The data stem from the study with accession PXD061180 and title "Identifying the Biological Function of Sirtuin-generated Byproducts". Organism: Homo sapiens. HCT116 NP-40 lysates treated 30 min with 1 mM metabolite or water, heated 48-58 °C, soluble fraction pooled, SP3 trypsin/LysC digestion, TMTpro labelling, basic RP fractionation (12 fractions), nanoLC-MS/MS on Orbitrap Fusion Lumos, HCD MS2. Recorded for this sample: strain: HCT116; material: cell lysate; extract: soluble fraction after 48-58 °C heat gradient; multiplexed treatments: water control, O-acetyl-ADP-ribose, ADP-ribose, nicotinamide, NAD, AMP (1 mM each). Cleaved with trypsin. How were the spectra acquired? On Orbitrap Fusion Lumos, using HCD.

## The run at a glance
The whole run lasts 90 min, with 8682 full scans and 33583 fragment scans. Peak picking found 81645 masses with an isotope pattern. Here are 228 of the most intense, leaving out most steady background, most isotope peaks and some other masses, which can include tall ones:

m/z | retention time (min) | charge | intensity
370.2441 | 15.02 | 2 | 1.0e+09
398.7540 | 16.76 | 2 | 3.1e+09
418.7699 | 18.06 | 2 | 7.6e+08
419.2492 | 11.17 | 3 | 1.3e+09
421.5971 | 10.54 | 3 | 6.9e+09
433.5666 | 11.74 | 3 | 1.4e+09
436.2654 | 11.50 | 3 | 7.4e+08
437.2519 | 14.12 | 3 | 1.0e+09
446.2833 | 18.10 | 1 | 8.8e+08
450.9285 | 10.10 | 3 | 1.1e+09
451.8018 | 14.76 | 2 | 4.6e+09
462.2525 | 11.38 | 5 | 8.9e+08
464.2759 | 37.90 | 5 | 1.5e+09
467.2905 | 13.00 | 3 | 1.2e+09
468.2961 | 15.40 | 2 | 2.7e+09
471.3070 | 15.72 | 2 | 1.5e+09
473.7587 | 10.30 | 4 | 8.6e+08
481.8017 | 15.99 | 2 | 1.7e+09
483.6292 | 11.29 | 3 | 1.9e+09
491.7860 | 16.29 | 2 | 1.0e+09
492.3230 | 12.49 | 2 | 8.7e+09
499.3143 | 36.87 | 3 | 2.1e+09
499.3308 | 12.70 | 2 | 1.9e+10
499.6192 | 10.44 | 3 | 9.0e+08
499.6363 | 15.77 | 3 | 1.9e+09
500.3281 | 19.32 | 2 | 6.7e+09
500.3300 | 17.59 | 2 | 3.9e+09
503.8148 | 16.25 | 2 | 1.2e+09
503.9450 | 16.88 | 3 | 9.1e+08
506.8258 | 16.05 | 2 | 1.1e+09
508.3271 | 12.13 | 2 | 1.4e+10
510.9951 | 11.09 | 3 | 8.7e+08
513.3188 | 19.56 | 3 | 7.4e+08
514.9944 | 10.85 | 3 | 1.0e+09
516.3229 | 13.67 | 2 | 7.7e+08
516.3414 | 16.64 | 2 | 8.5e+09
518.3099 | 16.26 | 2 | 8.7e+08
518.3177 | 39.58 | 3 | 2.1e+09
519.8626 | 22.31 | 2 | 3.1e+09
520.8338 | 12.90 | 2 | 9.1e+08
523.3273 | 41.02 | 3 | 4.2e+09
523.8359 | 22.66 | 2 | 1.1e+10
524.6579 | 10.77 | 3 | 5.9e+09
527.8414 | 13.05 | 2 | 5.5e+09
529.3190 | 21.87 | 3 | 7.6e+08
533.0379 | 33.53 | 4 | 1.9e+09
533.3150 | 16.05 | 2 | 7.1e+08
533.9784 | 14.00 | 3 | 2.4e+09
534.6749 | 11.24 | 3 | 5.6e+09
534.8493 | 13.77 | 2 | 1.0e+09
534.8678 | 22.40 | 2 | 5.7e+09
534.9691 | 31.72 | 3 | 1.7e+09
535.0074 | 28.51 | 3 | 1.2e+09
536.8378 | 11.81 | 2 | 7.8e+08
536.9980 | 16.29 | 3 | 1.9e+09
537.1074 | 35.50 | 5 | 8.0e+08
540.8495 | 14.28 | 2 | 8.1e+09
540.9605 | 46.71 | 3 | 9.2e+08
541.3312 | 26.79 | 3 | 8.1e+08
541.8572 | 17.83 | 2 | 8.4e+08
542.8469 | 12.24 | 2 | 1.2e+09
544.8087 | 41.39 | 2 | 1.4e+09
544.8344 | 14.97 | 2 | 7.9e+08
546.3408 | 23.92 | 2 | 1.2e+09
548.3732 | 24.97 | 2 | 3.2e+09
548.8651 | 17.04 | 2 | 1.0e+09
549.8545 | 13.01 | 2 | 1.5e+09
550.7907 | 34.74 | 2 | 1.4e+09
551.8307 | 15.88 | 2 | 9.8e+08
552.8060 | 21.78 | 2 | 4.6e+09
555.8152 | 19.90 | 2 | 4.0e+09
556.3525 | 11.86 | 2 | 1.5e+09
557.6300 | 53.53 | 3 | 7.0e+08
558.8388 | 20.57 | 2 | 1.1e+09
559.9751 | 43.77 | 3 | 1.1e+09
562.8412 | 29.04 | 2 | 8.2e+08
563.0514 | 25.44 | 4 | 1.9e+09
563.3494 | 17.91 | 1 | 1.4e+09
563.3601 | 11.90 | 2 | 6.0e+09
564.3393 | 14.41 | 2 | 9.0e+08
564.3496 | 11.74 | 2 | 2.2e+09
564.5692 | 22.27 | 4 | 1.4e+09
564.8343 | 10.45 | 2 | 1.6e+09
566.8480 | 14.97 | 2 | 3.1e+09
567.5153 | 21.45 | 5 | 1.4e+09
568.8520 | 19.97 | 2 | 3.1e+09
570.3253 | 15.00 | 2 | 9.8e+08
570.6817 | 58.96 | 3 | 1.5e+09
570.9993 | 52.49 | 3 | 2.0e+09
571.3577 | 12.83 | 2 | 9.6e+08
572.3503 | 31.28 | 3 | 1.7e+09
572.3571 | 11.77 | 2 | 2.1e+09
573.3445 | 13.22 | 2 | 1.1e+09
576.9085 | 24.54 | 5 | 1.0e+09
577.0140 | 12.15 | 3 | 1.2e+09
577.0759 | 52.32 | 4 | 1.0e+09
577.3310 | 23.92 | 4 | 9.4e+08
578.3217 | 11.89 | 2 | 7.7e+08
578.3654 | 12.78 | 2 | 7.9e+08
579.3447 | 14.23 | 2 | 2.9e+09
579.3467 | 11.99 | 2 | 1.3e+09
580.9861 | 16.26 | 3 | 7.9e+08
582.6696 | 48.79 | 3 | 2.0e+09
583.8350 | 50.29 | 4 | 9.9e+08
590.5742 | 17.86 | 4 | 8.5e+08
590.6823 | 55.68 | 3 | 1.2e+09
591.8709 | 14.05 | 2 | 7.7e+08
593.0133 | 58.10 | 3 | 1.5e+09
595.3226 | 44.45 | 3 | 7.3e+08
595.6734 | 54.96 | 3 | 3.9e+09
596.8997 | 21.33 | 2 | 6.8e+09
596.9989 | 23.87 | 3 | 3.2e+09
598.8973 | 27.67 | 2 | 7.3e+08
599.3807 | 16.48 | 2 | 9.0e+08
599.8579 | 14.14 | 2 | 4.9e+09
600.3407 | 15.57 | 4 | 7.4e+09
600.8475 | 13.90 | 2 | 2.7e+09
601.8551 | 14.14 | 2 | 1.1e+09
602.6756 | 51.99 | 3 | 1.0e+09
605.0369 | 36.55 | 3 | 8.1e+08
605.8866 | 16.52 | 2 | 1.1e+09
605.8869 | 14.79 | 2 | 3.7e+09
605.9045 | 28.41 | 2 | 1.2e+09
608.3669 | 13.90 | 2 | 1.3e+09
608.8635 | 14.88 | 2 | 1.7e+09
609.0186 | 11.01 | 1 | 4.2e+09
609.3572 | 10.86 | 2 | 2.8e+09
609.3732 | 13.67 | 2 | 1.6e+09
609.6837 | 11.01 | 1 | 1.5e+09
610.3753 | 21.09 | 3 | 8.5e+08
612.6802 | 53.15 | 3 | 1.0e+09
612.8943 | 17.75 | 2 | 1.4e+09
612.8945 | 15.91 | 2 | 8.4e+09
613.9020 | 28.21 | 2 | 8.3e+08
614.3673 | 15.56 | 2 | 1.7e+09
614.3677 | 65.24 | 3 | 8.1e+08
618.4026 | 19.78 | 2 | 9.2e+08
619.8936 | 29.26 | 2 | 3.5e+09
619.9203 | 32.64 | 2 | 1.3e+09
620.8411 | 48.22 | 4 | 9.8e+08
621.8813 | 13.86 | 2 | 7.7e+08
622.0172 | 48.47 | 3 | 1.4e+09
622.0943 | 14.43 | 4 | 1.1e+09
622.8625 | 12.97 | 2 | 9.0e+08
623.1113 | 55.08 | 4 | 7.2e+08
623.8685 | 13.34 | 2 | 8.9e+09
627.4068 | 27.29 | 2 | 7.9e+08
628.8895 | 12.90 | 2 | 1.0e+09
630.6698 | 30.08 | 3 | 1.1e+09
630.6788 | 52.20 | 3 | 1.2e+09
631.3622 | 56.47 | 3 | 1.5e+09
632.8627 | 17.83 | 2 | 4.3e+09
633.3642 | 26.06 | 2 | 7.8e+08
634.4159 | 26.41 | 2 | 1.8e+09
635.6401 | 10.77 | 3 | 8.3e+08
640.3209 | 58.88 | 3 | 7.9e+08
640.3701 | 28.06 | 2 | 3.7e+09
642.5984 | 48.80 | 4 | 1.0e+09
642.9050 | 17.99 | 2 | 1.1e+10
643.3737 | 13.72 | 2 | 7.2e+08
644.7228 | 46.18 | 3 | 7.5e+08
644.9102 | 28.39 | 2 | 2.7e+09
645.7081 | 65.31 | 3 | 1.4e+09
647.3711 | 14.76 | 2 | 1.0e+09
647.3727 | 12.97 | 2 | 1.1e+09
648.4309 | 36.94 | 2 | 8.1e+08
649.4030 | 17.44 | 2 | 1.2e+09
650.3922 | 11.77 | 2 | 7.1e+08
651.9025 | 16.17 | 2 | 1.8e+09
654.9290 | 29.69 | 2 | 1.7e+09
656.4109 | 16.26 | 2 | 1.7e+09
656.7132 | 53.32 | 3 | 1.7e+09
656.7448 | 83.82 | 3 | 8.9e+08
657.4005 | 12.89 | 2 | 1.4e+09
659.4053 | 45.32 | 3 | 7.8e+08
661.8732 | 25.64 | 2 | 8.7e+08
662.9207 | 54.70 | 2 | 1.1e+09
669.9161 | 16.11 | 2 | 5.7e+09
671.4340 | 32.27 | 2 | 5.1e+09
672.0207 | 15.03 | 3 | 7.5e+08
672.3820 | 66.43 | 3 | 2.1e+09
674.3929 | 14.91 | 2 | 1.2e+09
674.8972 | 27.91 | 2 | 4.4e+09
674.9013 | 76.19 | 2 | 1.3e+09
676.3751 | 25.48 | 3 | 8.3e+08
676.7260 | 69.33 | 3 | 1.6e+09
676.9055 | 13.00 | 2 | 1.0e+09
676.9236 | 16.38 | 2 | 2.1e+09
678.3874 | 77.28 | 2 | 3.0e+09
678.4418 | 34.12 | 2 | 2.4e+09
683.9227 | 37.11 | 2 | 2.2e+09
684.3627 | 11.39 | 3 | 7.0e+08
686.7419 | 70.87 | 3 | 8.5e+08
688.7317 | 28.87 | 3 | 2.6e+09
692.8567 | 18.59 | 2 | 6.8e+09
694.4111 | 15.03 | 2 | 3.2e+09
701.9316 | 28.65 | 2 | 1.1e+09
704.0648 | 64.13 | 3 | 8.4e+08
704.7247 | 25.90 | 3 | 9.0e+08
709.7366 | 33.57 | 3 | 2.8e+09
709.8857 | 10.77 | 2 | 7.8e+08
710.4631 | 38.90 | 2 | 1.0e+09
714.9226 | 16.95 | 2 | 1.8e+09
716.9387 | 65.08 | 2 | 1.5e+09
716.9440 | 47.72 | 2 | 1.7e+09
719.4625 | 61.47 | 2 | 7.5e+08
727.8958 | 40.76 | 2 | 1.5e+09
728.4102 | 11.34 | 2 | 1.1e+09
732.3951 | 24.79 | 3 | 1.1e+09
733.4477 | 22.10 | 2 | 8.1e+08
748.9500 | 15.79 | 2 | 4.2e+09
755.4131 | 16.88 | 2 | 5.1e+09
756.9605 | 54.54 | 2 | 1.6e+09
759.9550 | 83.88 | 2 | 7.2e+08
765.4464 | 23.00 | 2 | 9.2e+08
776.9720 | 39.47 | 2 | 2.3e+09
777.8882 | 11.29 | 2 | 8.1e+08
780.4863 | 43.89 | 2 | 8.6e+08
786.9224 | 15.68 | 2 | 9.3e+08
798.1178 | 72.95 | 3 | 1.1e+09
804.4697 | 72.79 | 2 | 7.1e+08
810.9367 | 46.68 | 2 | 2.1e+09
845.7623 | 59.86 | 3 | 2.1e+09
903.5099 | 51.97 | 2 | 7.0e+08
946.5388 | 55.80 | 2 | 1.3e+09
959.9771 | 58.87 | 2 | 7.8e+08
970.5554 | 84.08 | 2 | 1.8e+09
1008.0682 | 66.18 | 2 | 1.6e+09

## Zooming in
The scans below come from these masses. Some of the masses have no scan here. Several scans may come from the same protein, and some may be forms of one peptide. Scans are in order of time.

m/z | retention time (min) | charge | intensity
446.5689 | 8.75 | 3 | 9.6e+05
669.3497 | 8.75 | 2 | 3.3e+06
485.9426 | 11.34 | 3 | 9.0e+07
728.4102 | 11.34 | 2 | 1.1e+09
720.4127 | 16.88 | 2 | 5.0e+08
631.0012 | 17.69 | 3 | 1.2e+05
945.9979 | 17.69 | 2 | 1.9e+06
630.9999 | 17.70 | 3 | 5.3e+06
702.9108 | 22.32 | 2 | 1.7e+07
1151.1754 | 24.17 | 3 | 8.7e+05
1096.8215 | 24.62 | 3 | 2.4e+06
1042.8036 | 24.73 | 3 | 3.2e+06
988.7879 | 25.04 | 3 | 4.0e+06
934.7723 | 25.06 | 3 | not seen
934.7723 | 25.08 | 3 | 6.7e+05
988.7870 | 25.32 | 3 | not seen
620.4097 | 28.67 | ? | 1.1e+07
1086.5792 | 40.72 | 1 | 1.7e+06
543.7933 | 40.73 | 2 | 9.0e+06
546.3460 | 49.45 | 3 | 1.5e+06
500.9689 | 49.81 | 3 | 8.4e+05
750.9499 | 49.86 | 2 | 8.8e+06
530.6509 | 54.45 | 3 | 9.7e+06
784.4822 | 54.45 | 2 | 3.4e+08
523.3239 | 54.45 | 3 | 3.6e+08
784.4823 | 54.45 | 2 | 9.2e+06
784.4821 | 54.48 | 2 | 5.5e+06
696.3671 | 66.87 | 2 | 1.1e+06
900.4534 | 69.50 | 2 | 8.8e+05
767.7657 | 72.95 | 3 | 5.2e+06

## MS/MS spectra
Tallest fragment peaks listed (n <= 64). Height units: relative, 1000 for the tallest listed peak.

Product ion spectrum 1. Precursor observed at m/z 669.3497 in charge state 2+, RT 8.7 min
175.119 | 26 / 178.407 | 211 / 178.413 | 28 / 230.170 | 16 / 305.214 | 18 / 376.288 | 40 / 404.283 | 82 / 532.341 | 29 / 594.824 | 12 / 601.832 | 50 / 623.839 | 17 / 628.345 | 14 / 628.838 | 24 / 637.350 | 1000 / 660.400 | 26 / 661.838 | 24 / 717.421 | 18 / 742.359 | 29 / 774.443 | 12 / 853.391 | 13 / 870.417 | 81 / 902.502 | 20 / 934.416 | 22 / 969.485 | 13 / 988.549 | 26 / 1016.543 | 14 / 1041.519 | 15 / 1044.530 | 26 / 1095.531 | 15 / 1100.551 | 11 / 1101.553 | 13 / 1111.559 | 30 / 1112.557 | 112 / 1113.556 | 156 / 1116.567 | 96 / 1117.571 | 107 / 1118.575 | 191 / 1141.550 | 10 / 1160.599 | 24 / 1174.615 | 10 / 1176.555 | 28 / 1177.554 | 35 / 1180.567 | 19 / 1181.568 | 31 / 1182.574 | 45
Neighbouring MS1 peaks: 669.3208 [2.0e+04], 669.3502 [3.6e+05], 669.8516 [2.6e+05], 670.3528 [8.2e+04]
Interpretation: (tmtpro)-VQGAGGQNM(ox)R [high, 90%]
Source protein: Nucleolar GTP-binding protein 2 (GNL2, Q13823)
Assigned peaks:
637.35 precursor-CH4SO++
404.28 b1+
870.42 y9-CH4SO+
376.29 a1+
742.36 y8-CH4SO+
532.34 b2+
660.40 b4+
175.12 y1+
988.55 a8+
934.42 y9+
902.50 b7+
717.42 b5+
305.21 tag ion
1016.54 b8+
774.44 b6+

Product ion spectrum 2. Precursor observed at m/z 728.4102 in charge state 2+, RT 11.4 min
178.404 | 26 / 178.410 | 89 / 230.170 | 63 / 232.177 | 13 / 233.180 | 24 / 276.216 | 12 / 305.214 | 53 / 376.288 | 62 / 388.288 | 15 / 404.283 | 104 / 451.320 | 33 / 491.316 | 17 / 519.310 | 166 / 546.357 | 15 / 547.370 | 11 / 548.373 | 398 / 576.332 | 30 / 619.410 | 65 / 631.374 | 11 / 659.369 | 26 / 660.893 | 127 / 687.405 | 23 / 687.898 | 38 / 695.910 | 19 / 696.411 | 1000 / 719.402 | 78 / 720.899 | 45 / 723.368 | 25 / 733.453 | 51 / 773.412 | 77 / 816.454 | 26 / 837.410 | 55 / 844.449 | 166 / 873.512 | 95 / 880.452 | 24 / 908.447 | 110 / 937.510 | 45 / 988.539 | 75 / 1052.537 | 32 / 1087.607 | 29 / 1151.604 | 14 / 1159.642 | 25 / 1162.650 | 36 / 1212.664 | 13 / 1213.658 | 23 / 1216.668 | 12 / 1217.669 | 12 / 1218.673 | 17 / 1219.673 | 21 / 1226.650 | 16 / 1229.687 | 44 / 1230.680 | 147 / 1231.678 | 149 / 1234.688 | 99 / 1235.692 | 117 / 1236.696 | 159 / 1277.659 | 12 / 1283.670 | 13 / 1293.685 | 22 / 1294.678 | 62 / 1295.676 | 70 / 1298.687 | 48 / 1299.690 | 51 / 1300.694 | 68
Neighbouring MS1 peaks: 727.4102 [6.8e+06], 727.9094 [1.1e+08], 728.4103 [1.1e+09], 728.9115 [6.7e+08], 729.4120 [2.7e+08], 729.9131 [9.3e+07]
Interpretation: (tmtpro)-VDGM(ox)NAPK(tmtpro) [very high, 99%]
Source protein: Eukaryotic translation initiation factor 4B (EIF4B, P23588)
Assigned peaks:
696.41 precursor-CH4SO++
548.37 y2+
844.45 b6-CH4SO+
519.31 b2+
908.45 b6+
404.28 b1+
873.51 y6-CH4SO+
719.40 precursor-H2O++
773.41 b5-CH4SO+
988.54 y7-CH4SO+
619.41 y3+
376.29 a1+
837.41 b5+
305.21 tag ion
733.45 y4+
937.51 y6+
451.32 y1+
1052.54 y7+
576.33 b3+
659.37 b4-CH4SO+
723.37 b4+
880.45 a6+
491.32 a2+

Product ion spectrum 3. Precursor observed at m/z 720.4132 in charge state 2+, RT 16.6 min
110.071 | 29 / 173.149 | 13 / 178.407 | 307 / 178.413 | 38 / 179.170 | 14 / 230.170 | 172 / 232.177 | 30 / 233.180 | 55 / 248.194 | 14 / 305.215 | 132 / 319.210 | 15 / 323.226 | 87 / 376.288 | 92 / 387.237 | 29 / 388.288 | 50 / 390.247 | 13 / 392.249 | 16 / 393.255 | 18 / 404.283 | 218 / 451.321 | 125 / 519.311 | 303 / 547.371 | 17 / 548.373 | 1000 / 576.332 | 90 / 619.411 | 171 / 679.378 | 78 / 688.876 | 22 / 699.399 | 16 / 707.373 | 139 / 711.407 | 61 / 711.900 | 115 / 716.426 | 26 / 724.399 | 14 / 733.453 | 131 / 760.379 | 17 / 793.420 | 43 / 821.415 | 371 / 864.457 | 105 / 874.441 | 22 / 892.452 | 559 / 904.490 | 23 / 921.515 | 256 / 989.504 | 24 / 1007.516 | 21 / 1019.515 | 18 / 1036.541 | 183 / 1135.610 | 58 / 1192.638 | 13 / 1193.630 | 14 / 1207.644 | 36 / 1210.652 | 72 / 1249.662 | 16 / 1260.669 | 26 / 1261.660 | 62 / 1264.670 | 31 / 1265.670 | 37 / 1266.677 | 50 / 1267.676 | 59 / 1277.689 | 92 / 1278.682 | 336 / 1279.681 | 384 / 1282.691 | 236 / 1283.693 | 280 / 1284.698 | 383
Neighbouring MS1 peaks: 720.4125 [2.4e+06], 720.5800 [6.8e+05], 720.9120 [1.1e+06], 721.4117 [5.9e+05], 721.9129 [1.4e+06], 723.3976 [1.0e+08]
Compared with scan 2, this peptide measures about 15.99 Da lighter. Shared peaks include scan 2's b1+, b2+, b3+, y1+, y2+, y3+ and y4+. Shifted by that mass: that scan's b4+ to 707.37, b5+ to 821.42, b6+ to 892.45, y6+ to 921.52, y7+ to 1036.54.
Interpretation: (tmtpro)-VDGMNAPK(tmtpro) [very high, 99%]
Source protein: Eukaryotic translation initiation factor 4B (EIF4B, P23588)
Assigned peaks:
548.37 y2+
892.45 b6+
821.42 b5+
519.31 b2+
921.52 y6+
404.28 b1+
1036.54 y7+
619.41 y3+
707.37 b4+
305.22 tag ion
733.45 y4+
451.32 y1+
711.90 precursor-NH3++
864.46 a6+
376.29 a1+
576.33 b3+
679.38 a4+
711.41 precursor-H2O++
793.42 a5+
716.43 y4-NH3+
989.50 b7+
904.49 y6-NH3+
874.44 b6-H2O+
1019.52 y7-NH3+

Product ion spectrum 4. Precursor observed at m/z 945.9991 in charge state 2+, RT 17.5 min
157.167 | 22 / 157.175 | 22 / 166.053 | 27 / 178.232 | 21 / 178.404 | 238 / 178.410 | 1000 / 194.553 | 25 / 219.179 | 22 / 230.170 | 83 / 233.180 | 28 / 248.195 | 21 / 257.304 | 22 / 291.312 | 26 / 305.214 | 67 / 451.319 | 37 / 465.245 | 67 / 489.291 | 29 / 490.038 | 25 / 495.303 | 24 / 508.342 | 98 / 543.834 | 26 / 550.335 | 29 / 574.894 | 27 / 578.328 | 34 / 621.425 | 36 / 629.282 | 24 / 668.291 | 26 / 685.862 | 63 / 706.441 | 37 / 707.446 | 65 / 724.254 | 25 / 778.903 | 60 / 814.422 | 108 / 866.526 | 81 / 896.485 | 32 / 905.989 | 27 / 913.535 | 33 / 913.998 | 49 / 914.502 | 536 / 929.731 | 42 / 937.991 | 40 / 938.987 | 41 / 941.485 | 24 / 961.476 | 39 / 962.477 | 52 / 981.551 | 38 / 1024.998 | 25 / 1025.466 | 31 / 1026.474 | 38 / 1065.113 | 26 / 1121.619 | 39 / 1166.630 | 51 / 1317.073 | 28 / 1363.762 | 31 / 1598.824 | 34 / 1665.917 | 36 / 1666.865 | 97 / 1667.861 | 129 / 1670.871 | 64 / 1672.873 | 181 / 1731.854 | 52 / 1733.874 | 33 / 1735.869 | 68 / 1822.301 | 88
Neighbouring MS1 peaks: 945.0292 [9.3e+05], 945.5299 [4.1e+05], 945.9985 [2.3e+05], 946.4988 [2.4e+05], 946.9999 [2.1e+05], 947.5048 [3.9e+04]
Interpretation: (tmtpro)-C(cam)IM(ox)GQDGTSLGK(tmtpro) [high, 90%]
Source protein: Serine palmitoyltransferase 2 (SPTLC2, O15270)
Assigned peaks:
508.34 y2+
866.53 y6+
305.21 tag ion
465.25 b1+
1166.63 y9+
914.00 precursor-CH4SO++
961.48 b6-CH4SO+
1026.47 b6+ M+1
981.55 y7+
451.32 y1+
621.43 y3+
578.33 b2+
1025.47 b6+
550.34 a2+

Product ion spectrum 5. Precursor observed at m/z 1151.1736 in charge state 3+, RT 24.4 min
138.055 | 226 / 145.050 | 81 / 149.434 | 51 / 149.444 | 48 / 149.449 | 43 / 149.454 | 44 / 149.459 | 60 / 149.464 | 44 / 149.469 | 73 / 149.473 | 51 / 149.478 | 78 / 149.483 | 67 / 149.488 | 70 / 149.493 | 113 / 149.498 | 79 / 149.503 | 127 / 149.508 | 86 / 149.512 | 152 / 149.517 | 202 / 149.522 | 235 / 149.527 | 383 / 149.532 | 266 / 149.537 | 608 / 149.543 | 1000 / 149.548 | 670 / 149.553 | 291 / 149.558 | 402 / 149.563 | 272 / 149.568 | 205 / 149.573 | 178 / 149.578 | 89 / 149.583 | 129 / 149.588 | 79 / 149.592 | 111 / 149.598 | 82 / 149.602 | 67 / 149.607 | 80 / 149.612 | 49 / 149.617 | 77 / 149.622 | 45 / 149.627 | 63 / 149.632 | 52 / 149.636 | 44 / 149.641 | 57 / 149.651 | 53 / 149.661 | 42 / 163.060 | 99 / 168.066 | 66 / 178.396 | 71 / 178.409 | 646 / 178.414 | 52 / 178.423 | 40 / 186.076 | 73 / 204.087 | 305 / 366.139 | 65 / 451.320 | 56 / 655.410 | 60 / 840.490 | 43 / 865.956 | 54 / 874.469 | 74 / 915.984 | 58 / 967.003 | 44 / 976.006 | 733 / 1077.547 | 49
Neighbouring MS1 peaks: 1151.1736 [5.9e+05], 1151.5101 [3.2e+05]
Interpretation: (tmtpro)-N(HexNAc2Hex8)TSWDNAGFK(tmtpro) picked at isotope +1 [high, 90%]
Source protein: Disintegrin and metalloproteinase domain-containing protein 17 (ADAM17, P78536)
Assigned peaks:
976.01 Y1++
204.09 ox HexNAc
138.06 ox HexNAc fragment
874.47 Y0++
186.08 ox HexNAc-H2O
168.07 ox HexNAc-2H2O
366.14 ox HexHexNAc
655.41 y3+
451.32 y1+
1077.55 Y2++
840.49 y5+

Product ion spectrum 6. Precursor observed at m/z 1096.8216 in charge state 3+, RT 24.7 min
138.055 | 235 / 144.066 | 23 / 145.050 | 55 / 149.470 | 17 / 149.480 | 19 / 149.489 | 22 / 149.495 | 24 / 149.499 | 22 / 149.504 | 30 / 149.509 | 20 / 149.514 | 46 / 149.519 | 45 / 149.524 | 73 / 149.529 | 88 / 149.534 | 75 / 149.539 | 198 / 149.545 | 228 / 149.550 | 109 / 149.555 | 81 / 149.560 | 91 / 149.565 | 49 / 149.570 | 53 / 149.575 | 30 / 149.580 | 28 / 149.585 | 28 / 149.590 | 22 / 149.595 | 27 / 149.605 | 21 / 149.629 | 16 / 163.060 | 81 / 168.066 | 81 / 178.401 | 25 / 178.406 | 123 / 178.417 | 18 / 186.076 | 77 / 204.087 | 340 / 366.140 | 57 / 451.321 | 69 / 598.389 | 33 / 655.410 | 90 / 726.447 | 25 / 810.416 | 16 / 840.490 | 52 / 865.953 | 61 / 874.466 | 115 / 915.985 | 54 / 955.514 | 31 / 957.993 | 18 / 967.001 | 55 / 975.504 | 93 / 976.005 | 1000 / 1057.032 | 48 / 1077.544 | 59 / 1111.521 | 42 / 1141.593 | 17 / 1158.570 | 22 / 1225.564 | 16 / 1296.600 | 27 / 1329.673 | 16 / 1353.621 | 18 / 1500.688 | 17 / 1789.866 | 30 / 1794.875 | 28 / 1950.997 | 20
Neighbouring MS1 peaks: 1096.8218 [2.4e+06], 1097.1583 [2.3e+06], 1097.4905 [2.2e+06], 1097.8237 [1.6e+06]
Interpretation: (tmtpro)-N(HexNAc2Hex7)TSWDNAGFK(tmtpro) [high, 90%]
Source protein: Disintegrin and metalloproteinase domain-containing protein 17 (ADAM17, P78536)
Assigned peaks:
976.01 Y1++
204.09 ox HexNAc
138.06 ox HexNAc fragment
874.47 Y0++
655.41 y3+
168.07 ox HexNAc-2H2O
186.08 ox HexNAc-H2O
451.32 y1+
1077.54 Y2++
366.14 ox HexHexNAc
840.49 y5+
598.39 y2+
955.51 y6+
726.45 y4+
144.07 ox HexNAc fragment
1158.57 Y3++
1951.00 Y1+
1141.59 y7+
1329.67 y9+

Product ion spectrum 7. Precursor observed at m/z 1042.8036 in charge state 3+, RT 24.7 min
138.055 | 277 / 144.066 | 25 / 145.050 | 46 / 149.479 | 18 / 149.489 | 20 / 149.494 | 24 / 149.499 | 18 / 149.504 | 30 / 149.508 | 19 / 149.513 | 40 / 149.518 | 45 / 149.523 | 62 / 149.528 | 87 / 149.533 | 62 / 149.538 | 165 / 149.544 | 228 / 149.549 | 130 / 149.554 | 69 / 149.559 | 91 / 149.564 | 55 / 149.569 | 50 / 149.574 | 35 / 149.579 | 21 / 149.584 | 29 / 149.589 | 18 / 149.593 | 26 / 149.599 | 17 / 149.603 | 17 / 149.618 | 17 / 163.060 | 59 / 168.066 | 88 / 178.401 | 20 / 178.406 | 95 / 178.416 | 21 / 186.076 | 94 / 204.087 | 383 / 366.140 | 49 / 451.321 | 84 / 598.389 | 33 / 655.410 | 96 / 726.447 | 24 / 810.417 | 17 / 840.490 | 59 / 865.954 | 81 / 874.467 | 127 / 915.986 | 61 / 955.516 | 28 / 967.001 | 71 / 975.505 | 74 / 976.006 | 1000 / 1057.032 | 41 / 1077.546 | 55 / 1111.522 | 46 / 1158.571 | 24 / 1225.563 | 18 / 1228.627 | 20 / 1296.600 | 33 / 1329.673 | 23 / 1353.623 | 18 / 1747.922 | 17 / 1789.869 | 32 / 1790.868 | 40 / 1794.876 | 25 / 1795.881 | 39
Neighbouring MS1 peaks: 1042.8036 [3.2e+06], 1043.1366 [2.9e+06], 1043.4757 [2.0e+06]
Interpretation: (tmtpro)-N(HexNAc2Hex6)TSWDNAGFK(tmtpro) [high, 90%]
Source protein: Disintegrin and metalloproteinase domain-containing protein 17 (ADAM17, P78536)
Assigned peaks:
976.01 Y1++
204.09 ox HexNAc
138.06 ox HexNAc fragment
874.47 Y0++
655.41 y3+
186.08 ox HexNAc-H2O
168.07 ox HexNAc-2H2O
451.32 y1+
840.49 y5+
1077.55 Y2++
366.14 ox HexHexNAc
598.39 y2+
955.52 y6+
144.07 ox HexNAc fragment
726.45 y4+
1158.57 Y3++
1329.67 y9+
1228.63 y8+
1747.92 Y0+

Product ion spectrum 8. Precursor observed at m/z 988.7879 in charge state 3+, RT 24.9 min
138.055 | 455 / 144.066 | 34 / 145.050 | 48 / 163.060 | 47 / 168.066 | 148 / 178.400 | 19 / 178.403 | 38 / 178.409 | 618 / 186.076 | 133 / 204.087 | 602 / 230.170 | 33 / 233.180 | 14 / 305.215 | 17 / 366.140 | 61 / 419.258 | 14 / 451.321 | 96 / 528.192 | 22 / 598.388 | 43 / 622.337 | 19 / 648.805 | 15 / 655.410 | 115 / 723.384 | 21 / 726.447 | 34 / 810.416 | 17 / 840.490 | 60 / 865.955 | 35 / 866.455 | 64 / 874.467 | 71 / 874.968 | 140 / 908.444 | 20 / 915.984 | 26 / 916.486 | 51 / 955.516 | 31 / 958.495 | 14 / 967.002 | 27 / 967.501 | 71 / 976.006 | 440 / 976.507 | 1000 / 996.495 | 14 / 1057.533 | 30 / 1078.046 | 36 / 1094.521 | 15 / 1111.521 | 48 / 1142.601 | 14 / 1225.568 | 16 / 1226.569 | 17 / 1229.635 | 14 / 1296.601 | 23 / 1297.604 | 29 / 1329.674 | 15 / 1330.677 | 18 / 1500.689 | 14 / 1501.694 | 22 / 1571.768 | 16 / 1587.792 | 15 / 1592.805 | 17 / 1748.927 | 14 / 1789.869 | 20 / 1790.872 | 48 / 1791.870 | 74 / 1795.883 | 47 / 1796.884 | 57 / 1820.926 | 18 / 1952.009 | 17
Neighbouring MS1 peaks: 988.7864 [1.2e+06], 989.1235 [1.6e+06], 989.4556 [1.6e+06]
Interpretation: (tmtpro)-N(HexNAc2Hex5)TSWDNAGFK(tmtpro) [high, 90%]
Source protein: Disintegrin and metalloproteinase domain-containing protein 17 (ADAM17, P78536)
Assigned peaks:
976.51 Y1++ M+1
204.09 ox HexNAc
138.06 ox HexNAc fragment
976.01 Y1++
168.07 ox HexNAc-2H2O
874.97 Y0++ M+1
186.08 ox HexNAc-H2O
655.41 y3+
451.32 y1+
874.47 Y0++
366.14 ox HexHexNAc
840.49 y5+
598.39 y2+
144.07 ox HexNAc fragment
726.45 y4+
955.52 y6+
1297.60 b9+
528.19 ox Hex2HexNAc
908.44 b5+
1330.68 y9+ M+1
305.22 tag ion
1329.67 y9+
419.26 b1+

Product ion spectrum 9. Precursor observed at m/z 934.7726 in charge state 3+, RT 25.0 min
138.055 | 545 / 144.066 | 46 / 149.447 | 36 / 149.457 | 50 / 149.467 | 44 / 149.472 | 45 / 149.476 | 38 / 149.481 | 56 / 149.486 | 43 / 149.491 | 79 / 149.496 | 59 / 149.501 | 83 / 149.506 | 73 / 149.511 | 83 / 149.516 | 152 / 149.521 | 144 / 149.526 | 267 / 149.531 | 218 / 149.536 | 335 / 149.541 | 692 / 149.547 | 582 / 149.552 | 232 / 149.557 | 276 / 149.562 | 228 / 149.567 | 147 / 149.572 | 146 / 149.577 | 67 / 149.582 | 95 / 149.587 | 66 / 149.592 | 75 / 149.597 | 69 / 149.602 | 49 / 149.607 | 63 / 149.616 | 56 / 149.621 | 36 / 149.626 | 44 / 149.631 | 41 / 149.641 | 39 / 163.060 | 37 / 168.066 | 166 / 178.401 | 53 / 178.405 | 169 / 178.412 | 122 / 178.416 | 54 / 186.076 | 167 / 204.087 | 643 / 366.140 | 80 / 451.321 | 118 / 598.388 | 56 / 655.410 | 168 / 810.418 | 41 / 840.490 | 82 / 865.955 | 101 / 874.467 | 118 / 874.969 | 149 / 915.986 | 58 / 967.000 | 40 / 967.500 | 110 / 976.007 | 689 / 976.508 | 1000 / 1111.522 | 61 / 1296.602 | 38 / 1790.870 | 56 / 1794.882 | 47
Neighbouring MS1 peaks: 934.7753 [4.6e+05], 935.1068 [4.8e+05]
Interpretation: (tmtpro)-N(HexNAc2Hex4)TSWDNAGFK(tmtpro) [high, 90%]
Source protein: Disintegrin and metalloproteinase domain-containing protein 17 (ADAM17, P78536)
Assigned peaks:
976.51 Y1++ M+1
976.01 Y1++
204.09 ox HexNAc
138.06 ox HexNAc fragment
655.41 y3+
186.08 ox HexNAc-H2O
168.07 ox HexNAc-2H2O
874.97 Y0++ M+1
874.47 Y0++
451.32 y1+
840.49 y5+
366.14 ox HexHexNAc
598.39 y2+
144.07 ox HexNAc fragment

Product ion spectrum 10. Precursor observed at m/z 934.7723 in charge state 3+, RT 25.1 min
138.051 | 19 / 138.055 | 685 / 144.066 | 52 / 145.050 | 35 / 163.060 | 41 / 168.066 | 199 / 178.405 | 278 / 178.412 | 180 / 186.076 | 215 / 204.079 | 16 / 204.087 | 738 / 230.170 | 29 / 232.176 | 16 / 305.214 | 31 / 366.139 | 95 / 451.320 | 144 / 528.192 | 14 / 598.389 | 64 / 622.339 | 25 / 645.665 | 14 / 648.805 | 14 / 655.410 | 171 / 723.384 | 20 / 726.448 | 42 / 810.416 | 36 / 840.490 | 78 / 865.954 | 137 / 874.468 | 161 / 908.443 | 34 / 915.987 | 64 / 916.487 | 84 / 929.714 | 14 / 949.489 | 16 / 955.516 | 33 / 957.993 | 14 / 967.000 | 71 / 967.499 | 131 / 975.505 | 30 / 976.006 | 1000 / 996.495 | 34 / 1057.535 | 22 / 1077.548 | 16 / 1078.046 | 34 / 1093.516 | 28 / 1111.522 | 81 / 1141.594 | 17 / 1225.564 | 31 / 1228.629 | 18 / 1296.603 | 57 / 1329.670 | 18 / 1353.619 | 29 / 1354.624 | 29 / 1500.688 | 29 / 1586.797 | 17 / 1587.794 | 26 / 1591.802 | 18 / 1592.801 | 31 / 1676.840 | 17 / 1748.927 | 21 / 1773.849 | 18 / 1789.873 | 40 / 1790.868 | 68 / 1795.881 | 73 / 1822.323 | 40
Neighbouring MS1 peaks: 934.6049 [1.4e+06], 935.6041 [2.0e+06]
Interpretation: (tmtpro)-N(HexNAc2Hex4)TSWDNAGFK(tmtpro) [high, 90%]
Source protein: Disintegrin and metalloproteinase domain-containing protein 17 (ADAM17, P78536)
Assigned peaks:
976.01 Y1++
204.09 ox HexNAc
138.06 ox HexNAc fragment
186.08 ox HexNAc-H2O
168.07 ox HexNAc-2H2O
655.41 y3+
874.47 Y0++
451.32 y1+
366.14 ox HexHexNAc
840.49 y5+
598.39 y2+
144.07 ox HexNAc fragment
726.45 y4+
1078.05 Y2++ M+1
908.44 b5+
955.52 y6+
305.21 tag ion
1093.52 b7+
1329.67 y9+
1228.63 y8+
1141.59 y7+
1077.55 Y2++
528.19 ox Hex2HexNAc

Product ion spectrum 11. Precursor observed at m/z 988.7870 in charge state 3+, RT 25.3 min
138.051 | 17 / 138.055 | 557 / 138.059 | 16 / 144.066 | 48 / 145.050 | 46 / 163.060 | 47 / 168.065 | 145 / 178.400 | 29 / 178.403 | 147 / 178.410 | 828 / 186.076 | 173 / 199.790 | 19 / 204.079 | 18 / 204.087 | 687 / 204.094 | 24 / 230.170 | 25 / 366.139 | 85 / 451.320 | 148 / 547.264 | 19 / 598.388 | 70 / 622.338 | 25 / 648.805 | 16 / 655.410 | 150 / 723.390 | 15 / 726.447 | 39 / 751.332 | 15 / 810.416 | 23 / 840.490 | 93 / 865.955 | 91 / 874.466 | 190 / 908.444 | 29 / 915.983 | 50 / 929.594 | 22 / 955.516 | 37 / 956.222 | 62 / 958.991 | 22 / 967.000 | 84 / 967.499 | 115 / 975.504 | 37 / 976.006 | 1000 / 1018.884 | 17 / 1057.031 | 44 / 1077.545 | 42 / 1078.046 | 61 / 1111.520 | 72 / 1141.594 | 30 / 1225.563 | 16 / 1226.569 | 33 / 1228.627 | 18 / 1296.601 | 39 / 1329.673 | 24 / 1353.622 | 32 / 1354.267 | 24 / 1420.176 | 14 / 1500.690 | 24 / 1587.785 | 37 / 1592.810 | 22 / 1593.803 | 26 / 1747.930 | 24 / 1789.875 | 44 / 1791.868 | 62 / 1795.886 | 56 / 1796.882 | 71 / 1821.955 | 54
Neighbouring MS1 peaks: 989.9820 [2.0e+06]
Interpretation: (tmtpro)-N(HexNAc2Hex5)TSWDNAGFK(tmtpro) [high, 90%]
Source protein: Disintegrin and metalloproteinase domain-containing protein 17 (ADAM17, P78536)
Assigned peaks:
976.01 Y1++
204.09 ox HexNAc
138.06 ox HexNAc fragment
874.47 Y0++
186.08 ox HexNAc-H2O
655.41 y3+
451.32 y1+
168.07 ox HexNAc-2H2O
840.49 y5+
366.14 ox HexHexNAc
598.39 y2+
1078.05 Y2++ M+1
144.07 ox HexNAc fragment
1077.55 Y2++
726.45 y4+
955.52 y6+
1141.59 y7+
908.44 b5+
1329.67 y9+
1747.93 Y0+
1228.63 y8+

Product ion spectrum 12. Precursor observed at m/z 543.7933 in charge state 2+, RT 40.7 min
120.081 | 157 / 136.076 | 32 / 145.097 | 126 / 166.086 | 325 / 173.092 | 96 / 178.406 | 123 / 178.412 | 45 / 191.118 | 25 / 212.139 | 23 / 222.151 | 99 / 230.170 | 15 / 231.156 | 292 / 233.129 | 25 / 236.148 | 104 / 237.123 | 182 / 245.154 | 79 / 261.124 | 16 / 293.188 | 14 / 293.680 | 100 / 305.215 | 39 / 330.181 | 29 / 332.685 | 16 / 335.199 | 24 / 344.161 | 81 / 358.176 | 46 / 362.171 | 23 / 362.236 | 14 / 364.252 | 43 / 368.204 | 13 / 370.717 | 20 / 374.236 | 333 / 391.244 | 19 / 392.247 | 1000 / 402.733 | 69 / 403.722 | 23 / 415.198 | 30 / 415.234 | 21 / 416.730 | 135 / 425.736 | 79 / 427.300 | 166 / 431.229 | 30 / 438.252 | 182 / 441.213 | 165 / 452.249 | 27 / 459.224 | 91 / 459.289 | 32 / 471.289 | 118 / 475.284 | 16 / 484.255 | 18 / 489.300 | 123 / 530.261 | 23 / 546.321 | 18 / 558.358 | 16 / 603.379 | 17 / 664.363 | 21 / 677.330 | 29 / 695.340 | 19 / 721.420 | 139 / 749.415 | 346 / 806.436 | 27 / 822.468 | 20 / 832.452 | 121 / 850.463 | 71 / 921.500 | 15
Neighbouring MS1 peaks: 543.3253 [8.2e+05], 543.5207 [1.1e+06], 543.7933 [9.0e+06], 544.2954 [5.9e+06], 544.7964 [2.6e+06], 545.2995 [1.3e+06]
Interpretation: (tmtpro)-SPPYTAF [high, 95%]
Source protein: Eukaryotic translation initiation factor 4B (EIF4B, P23588)
Assigned peaks:
392.25 b1+
749.42 b4+
166.09 y1+
237.12 y2+
120.08 F immonium
721.42 a4+
145.10 int(TA-CO)
489.30 b2+
832.45 b5-H2O+
471.29 b2-H2O+
173.09 int(TA)
459.22 int(PPYT)
344.16 int(PYT-H2O)
850.46 b5+
358.18 int(PPY)
364.25 a1+
305.22 tag ion
136.08 Y immonium
677.33 y6-H2O+
233.13 int(PY-CO)
362.17 int(PYT)
530.26 int(PPYTA)
822.47 a5+
695.34 y6+
558.36 a3+
261.12 int(PY)
921.50 b6+

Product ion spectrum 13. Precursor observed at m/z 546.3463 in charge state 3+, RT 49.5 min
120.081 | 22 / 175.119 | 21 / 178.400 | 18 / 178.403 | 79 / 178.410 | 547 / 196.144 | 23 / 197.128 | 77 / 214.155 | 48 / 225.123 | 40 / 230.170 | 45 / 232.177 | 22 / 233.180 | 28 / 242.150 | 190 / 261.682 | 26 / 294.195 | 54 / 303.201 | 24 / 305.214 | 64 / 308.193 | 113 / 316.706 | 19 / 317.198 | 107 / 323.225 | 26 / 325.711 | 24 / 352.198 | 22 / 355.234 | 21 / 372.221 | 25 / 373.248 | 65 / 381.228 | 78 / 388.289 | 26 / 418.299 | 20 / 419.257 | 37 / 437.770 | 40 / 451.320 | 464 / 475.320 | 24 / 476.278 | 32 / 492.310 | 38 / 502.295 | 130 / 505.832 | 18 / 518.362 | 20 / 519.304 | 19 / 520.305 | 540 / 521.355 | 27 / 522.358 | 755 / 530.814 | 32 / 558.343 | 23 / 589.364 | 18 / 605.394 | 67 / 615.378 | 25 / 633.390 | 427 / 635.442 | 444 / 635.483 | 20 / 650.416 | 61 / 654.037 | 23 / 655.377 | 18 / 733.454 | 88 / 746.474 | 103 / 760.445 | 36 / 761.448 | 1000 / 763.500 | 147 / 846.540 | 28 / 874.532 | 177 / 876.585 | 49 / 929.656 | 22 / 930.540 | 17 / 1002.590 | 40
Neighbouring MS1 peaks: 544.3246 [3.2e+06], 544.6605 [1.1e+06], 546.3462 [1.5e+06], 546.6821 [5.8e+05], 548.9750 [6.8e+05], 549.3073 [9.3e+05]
Interpretation: (tmtpro)-GGTLQIQLAK(tmtpro) [very high, 99%]
Source protein: Nucleolar protein 8 (NOL8, Q76FK4)
Assigned peaks:
761.45 b5+
522.36 y2+
520.31 b3+
451.32 y1+
635.44 y3+
633.39 b4+
242.15 int(LQ)
874.53 b6+
763.50 y4+
502.30 b3-H2O+
746.47 y4-NH3+
733.45 a5+
605.39 a4+
373.25 y7+++
305.21 tag ion
876.59 y5+
214.16 int(LQ-CO)
1002.59 b7+
492.31 a3+
419.26 b2+
846.54 a6+
261.68 y2++
615.38 b4-H2O+
355.23 int(LQI)

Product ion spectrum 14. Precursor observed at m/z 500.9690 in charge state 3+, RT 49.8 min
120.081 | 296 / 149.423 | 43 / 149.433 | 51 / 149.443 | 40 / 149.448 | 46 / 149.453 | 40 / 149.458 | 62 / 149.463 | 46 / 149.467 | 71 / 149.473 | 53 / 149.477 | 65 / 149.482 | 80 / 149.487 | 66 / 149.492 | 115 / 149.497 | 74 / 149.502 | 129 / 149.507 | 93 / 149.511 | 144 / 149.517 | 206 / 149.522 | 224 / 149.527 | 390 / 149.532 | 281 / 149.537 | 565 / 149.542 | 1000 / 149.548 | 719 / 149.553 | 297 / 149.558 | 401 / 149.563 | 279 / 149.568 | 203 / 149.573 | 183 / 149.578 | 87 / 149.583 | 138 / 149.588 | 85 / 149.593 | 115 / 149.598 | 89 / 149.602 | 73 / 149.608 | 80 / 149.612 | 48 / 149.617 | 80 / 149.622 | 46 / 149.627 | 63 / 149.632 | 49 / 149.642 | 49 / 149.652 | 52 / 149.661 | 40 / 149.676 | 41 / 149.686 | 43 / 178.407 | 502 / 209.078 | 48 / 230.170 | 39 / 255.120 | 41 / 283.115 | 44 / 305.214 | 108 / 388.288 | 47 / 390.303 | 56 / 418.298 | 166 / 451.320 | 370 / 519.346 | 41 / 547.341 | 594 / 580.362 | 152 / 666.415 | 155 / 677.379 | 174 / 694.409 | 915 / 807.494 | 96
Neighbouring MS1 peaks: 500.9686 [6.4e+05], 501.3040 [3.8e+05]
Interpretation: (tmtpro)-IEFINEK(tmtpro) [very high, 98%]
Source protein: Nuclear protein AMMECR1 (AMMECR1, Q9Y4X0) (or a close relative)
Assigned peaks:
694.41 b3+
547.34 b2+
451.32 y1+
120.08 F immonium
677.38 y3-NH3+
418.30 b1+
666.42 a3+
580.36 y2+
305.21 tag ion
807.49 b4+
390.30 a1+
519.35 a2+

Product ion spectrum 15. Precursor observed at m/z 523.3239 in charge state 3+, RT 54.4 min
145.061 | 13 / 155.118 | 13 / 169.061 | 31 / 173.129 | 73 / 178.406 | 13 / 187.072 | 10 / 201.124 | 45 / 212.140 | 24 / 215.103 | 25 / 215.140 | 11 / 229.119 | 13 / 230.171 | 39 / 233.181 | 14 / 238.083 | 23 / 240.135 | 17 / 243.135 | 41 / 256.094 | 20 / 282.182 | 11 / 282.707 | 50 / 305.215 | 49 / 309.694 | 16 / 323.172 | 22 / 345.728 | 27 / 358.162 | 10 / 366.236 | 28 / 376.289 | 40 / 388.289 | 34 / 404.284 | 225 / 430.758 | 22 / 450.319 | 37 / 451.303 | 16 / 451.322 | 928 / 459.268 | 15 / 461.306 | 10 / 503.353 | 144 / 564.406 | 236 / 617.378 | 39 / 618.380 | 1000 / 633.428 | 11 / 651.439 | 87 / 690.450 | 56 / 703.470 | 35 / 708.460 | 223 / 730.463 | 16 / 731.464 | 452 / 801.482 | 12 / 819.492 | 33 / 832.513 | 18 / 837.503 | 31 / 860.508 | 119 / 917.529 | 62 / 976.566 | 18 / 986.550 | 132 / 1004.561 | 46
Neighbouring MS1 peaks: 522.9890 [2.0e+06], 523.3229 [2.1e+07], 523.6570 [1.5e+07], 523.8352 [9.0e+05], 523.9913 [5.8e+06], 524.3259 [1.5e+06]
Interpretation: (tmtpro)-VVDLEGSLK(tmtpro) [very high, 99%]
Source protein: Leucine-rich repeat-containing protein 47 (LRRC47, Q8N1G4)
Assigned peaks:
618.38 b3+
451.32 y1+
731.46 b4+
564.41 y2+
404.28 b1+
708.46 y4+
503.35 b2+
986.55 b7-H2O+
860.51 b5+
651.44 y3+
173.13 int(SL-CO)
917.53 b6+
690.45 y4-H2O+
282.71 y2++
305.22 tag ion
1004.56 b7+
201.12 int(SL)
243.14 int(LE)
376.29 a1+
703.47 a4+
819.49 y5-H2O+
169.06 int(EG-H2O)
837.50 y5+
345.73 y4-H2O++
215.10 int(VD)
976.57 a7+
832.51 a5+
145.06 int(GS)
229.12 int(DL)
633.43 y3-H2O+
215.14 int(LE-CO)
358.16 int(DLE)
187.07 int(EG)

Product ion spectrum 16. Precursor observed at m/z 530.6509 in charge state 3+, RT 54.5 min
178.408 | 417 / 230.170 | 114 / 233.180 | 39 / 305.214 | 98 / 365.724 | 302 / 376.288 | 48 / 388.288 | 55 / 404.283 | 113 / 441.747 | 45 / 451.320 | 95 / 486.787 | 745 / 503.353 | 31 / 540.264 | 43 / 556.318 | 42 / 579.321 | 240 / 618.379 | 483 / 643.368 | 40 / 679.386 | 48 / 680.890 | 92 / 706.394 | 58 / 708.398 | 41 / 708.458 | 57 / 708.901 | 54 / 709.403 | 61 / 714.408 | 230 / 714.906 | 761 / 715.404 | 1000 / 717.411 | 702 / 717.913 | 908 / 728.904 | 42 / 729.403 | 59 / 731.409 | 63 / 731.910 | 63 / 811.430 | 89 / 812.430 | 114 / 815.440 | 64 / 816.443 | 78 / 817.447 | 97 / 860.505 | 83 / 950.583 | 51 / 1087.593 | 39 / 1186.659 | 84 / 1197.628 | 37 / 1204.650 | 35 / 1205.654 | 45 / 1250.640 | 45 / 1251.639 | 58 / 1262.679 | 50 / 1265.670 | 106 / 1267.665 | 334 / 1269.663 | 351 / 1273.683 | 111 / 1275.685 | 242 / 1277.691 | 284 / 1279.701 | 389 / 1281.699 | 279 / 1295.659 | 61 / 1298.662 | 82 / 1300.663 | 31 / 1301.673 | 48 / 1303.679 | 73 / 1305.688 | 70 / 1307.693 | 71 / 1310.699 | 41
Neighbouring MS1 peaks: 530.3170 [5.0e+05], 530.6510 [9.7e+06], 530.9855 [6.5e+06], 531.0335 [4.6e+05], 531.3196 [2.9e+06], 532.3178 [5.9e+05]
Against scan 15, this peptide measures about 21.98 Da heavier. Recurring here: scan 15's b1+, b2+, b3+, y1+ and y4+.
Interpretation: (tmtpro)-VVDLEGSLK(tmtpro) with a sodium ion in place of a proton (+21.982 Da); the site is not settled [high, 90%]
Source protein: Leucine-rich repeat-containing protein 47 (LRRC47, Q8N1G4)
Assigned peaks:
486.79 y6++
618.38 b3+
404.28 b1+
305.21 tag ion
451.32 y1+
1186.66 y8+
708.46 y4+
376.29 a1+
1087.59 y7+
503.35 b2+

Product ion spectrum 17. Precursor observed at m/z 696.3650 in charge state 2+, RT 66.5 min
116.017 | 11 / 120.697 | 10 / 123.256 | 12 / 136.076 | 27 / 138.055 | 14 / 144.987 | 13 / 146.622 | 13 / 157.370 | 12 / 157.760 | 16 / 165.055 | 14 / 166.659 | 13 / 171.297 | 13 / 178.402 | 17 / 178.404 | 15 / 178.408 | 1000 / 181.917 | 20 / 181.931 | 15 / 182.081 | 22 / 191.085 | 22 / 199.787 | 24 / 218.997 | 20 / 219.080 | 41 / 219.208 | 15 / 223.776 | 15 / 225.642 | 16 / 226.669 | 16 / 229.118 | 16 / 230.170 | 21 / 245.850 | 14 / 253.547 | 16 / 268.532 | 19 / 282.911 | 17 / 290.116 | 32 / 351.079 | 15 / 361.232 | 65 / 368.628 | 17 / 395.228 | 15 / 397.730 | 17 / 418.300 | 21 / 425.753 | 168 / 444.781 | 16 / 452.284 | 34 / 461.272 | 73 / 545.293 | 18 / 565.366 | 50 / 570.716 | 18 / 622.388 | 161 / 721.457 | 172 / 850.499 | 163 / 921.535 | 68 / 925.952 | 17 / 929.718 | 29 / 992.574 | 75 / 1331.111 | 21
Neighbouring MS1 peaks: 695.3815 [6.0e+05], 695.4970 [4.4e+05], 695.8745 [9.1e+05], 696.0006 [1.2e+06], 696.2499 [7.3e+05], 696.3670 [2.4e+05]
Interpretation: (tmtpro)-FLGVEAAM(ox)AY [very high, 99%]
Source protein: Serine palmitoyltransferase 2 (SPTLC2, O15270)
Assigned peaks:
721.46 b4+
850.50 b5+
622.39 b3+
992.57 b7+
921.54 b6+
565.37 b2+
452.28 b1+
290.12 int(AAM(ox))
136.08 Y immonium
182.08 y1+

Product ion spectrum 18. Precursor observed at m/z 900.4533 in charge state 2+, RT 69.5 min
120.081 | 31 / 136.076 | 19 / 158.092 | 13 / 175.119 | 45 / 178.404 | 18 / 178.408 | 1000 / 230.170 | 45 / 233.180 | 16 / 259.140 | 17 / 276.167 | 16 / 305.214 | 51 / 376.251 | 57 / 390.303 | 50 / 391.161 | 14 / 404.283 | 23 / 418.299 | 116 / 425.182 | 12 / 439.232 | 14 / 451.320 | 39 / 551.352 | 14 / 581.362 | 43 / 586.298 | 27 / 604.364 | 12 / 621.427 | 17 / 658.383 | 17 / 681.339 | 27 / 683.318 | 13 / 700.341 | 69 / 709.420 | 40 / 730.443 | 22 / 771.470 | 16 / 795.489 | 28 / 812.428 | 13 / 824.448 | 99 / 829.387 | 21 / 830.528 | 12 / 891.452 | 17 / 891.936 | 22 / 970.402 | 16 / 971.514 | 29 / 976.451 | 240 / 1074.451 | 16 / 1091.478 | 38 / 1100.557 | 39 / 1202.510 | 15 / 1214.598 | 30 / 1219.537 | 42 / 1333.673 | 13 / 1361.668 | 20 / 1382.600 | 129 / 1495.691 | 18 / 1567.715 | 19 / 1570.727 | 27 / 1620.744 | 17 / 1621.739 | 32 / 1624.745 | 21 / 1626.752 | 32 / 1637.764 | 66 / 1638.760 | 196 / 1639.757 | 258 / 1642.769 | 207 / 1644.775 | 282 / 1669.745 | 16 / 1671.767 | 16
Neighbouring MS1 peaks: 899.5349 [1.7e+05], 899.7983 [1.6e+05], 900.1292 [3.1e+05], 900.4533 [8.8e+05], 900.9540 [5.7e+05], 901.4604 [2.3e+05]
Interpretation: (tmtpro)-LYQDFENFYTR [very high, 99%]
Source protein: Serine palmitoyltransferase 2 (SPTLC2, O15270) (or a close relative)
Assigned peaks:
976.45 y7+
1382.60 y10+
418.30 b1+
824.45 b4+
700.34 y5+
305.21 tag ion
390.30 a1+
175.12 y1+
581.36 b2+
1219.54 y9+
709.42 b3+
1100.56 b6+
1091.48 y8+
120.08 F immonium
1214.60 b7+
971.51 b5+
586.30 y4+
891.94 precursor-NH3++
829.39 y6+
1361.67 b8+
136.08 Y immonium
259.14 y2-NH3+
891.45 precursor-H2O++
1074.45 y8-NH3+
276.17 y2+
1202.51 y9-NH3+
439.23 y3+
391.16 int(QDF)
1333.67 a8+
158.09 y1-NH3+
683.32 y5-NH3+
425.18 int(NFY)

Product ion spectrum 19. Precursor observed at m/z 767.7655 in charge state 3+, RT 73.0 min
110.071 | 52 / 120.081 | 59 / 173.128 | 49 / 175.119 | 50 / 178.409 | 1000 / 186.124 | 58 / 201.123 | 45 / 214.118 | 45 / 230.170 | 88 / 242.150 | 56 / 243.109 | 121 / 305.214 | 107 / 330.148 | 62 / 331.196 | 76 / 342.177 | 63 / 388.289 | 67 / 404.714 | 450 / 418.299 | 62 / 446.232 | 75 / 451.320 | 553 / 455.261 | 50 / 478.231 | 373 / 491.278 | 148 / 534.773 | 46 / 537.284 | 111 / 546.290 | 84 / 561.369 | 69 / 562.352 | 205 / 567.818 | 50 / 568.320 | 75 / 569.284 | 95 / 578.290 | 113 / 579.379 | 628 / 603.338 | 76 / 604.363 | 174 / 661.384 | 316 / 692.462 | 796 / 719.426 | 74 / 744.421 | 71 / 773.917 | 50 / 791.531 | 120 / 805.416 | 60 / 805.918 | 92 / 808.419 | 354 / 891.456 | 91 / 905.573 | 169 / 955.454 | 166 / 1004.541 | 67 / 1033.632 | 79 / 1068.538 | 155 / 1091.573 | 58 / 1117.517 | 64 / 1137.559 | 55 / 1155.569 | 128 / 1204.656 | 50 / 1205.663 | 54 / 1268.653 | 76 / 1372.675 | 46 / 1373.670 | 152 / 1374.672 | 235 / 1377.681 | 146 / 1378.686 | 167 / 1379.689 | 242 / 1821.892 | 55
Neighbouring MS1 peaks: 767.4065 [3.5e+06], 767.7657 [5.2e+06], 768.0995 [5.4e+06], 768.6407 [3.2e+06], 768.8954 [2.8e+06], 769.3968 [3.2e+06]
Interpretation: (tmtpro)-GELGM(ox)M(ox)LSLQNVIQK(tmtpro) [very high, 99%]
Source protein: Armadillo repeat-containing protein 1 (ARMC1, Q9NVT9)
Assigned peaks:
692.46 y3+
579.38 y2+
451.32 y1+
808.42 b5+
661.38 b4+
1379.69 b10-NH3+
562.35 y2-NH3+
604.36 b3+
905.57 y5+
955.45 b6+
1068.54 b7+
491.28 b2+
1155.57 b8+
243.11 int(QN)
791.53 y4+
305.21 tag ion
891.46 b6-CH4SO+
1033.63 y6+
1268.65 b9+
744.42 b5-CH4SO+
561.37 y2-H2O+
1004.54 b7-CH4SO+
342.18 int(QNV)
186.12 int(NV-CO)
1091.57 b8-CH4SO+
242.15 int(LQ)
1137.56 b8-H2O+
1205.66 b9-CH4SO+ M+1
455.26 int(LQNV)
1204.66 b9-CH4SO+
173.13 int(LS-CO)
214.12 int(NV)
201.12 int(LS)

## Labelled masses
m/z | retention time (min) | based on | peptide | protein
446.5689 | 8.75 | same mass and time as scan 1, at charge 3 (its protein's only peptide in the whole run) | (tmtpro)-VQGAGGQNM(ox)R | GNL2 (rests on one peptide)
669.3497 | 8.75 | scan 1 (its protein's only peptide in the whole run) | (tmtpro)-VQGAGGQNM(ox)R | GNL2 (rests on one peptide)
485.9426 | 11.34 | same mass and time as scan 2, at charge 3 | (tmtpro)-VDGM(ox)NAPK(tmtpro) | EIF4B
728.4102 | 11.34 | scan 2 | (tmtpro)-VDGM(ox)NAPK(tmtpro) | EIF4B
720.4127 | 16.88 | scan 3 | (tmtpro)-VDGMNAPK(tmtpro) | EIF4B
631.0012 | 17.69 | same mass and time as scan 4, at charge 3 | (tmtpro)-C(cam)IM(ox)GQDGTSLGK(tmtpro) | SPTLC2
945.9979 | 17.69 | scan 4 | (tmtpro)-C(cam)IM(ox)GQDGTSLGK(tmtpro) | SPTLC2
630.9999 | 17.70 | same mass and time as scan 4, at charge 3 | (tmtpro)-C(cam)IM(ox)GQDGTSLGK(tmtpro) | SPTLC2
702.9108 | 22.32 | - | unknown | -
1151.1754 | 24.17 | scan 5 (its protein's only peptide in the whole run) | (tmtpro)-N(HexNAc2Hex8)TSWDNAGFK(tmtpro) picked at isotope +1 | ADAM17 (rests on one peptide)
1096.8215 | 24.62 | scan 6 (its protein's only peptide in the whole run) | (tmtpro)-N(HexNAc2Hex7)TSWDNAGFK(tmtpro) | ADAM17 (rests on one peptide)
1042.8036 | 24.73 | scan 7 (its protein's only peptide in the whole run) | (tmtpro)-N(HexNAc2Hex6)TSWDNAGFK(tmtpro) | ADAM17 (rests on one peptide)
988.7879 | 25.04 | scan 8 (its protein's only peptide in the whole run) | (tmtpro)-N(HexNAc2Hex5)TSWDNAGFK(tmtpro) | ADAM17 (rests on one peptide)
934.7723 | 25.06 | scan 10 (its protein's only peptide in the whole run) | (tmtpro)-N(HexNAc2Hex4)TSWDNAGFK(tmtpro) | ADAM17 (rests on one peptide)
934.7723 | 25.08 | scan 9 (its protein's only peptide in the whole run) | (tmtpro)-N(HexNAc2Hex4)TSWDNAGFK(tmtpro) | ADAM17 (rests on one peptide)
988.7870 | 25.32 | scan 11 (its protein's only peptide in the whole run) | (tmtpro)-N(HexNAc2Hex5)TSWDNAGFK(tmtpro) | ADAM17 (rests on one peptide)
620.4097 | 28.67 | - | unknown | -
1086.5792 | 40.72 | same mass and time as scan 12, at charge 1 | (tmtpro)-SPPYTAF | EIF4B
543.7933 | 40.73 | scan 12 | (tmtpro)-SPPYTAF | EIF4B
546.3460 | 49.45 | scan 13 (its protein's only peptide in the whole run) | (tmtpro)-GGTLQIQLAK(tmtpro) | NOL8 (rests on one peptide)
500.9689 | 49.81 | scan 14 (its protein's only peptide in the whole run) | (tmtpro)-IEFINEK(tmtpro) | AMMECR1 (or a close relative) (rests on one peptide)
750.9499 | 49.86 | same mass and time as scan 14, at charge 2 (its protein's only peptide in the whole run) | (tmtpro)-IEFINEK(tmtpro) | AMMECR1 (or a close relative) (rests on one peptide)
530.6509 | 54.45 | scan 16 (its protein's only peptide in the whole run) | (tmtpro)-VVDLEGSLK(tmtpro), carrying a sodium ion in place of a proton (+21.982 Da) at an undetermined site | LRRC47 (rests on one peptide)
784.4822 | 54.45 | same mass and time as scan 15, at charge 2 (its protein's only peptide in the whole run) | (tmtpro)-VVDLEGSLK(tmtpro) | LRRC47 (rests on one peptide)
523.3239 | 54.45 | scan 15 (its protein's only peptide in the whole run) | (tmtpro)-VVDLEGSLK(tmtpro) | LRRC47 (rests on one peptide)
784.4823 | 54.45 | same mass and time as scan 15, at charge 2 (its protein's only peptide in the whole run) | (tmtpro)-VVDLEGSLK(tmtpro) | LRRC47 (rests on one peptide)
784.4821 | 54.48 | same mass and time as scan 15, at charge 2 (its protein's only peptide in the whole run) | (tmtpro)-VVDLEGSLK(tmtpro) | LRRC47 (rests on one peptide)
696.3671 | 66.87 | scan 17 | (tmtpro)-FLGVEAAM(ox)AY | SPTLC2
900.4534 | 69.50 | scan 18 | (tmtpro)-LYQDFENFYTR | SPTLC2 (or a close relative)
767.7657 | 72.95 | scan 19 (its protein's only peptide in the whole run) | (tmtpro)-GELGM(ox)M(ox)LSLQNVIQK(tmtpro) | ARMC1 (rests on one peptide)

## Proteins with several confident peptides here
- Scans 2, 3 and 12: 2 peptides of Eukaryotic translation initiation factor 4B (EIF4B, P23588). These scans cover residues 93-99 and 530-537 of its 611 residues.
- Scans 4, 17 and 18: 3 peptides of Serine palmitoyltransferase 2 (SPTLC2, O15270). These scans cover residues 114-124, 226-235 and 425-436 of its 562 residues. 1 of the peptides could also come from a close relative.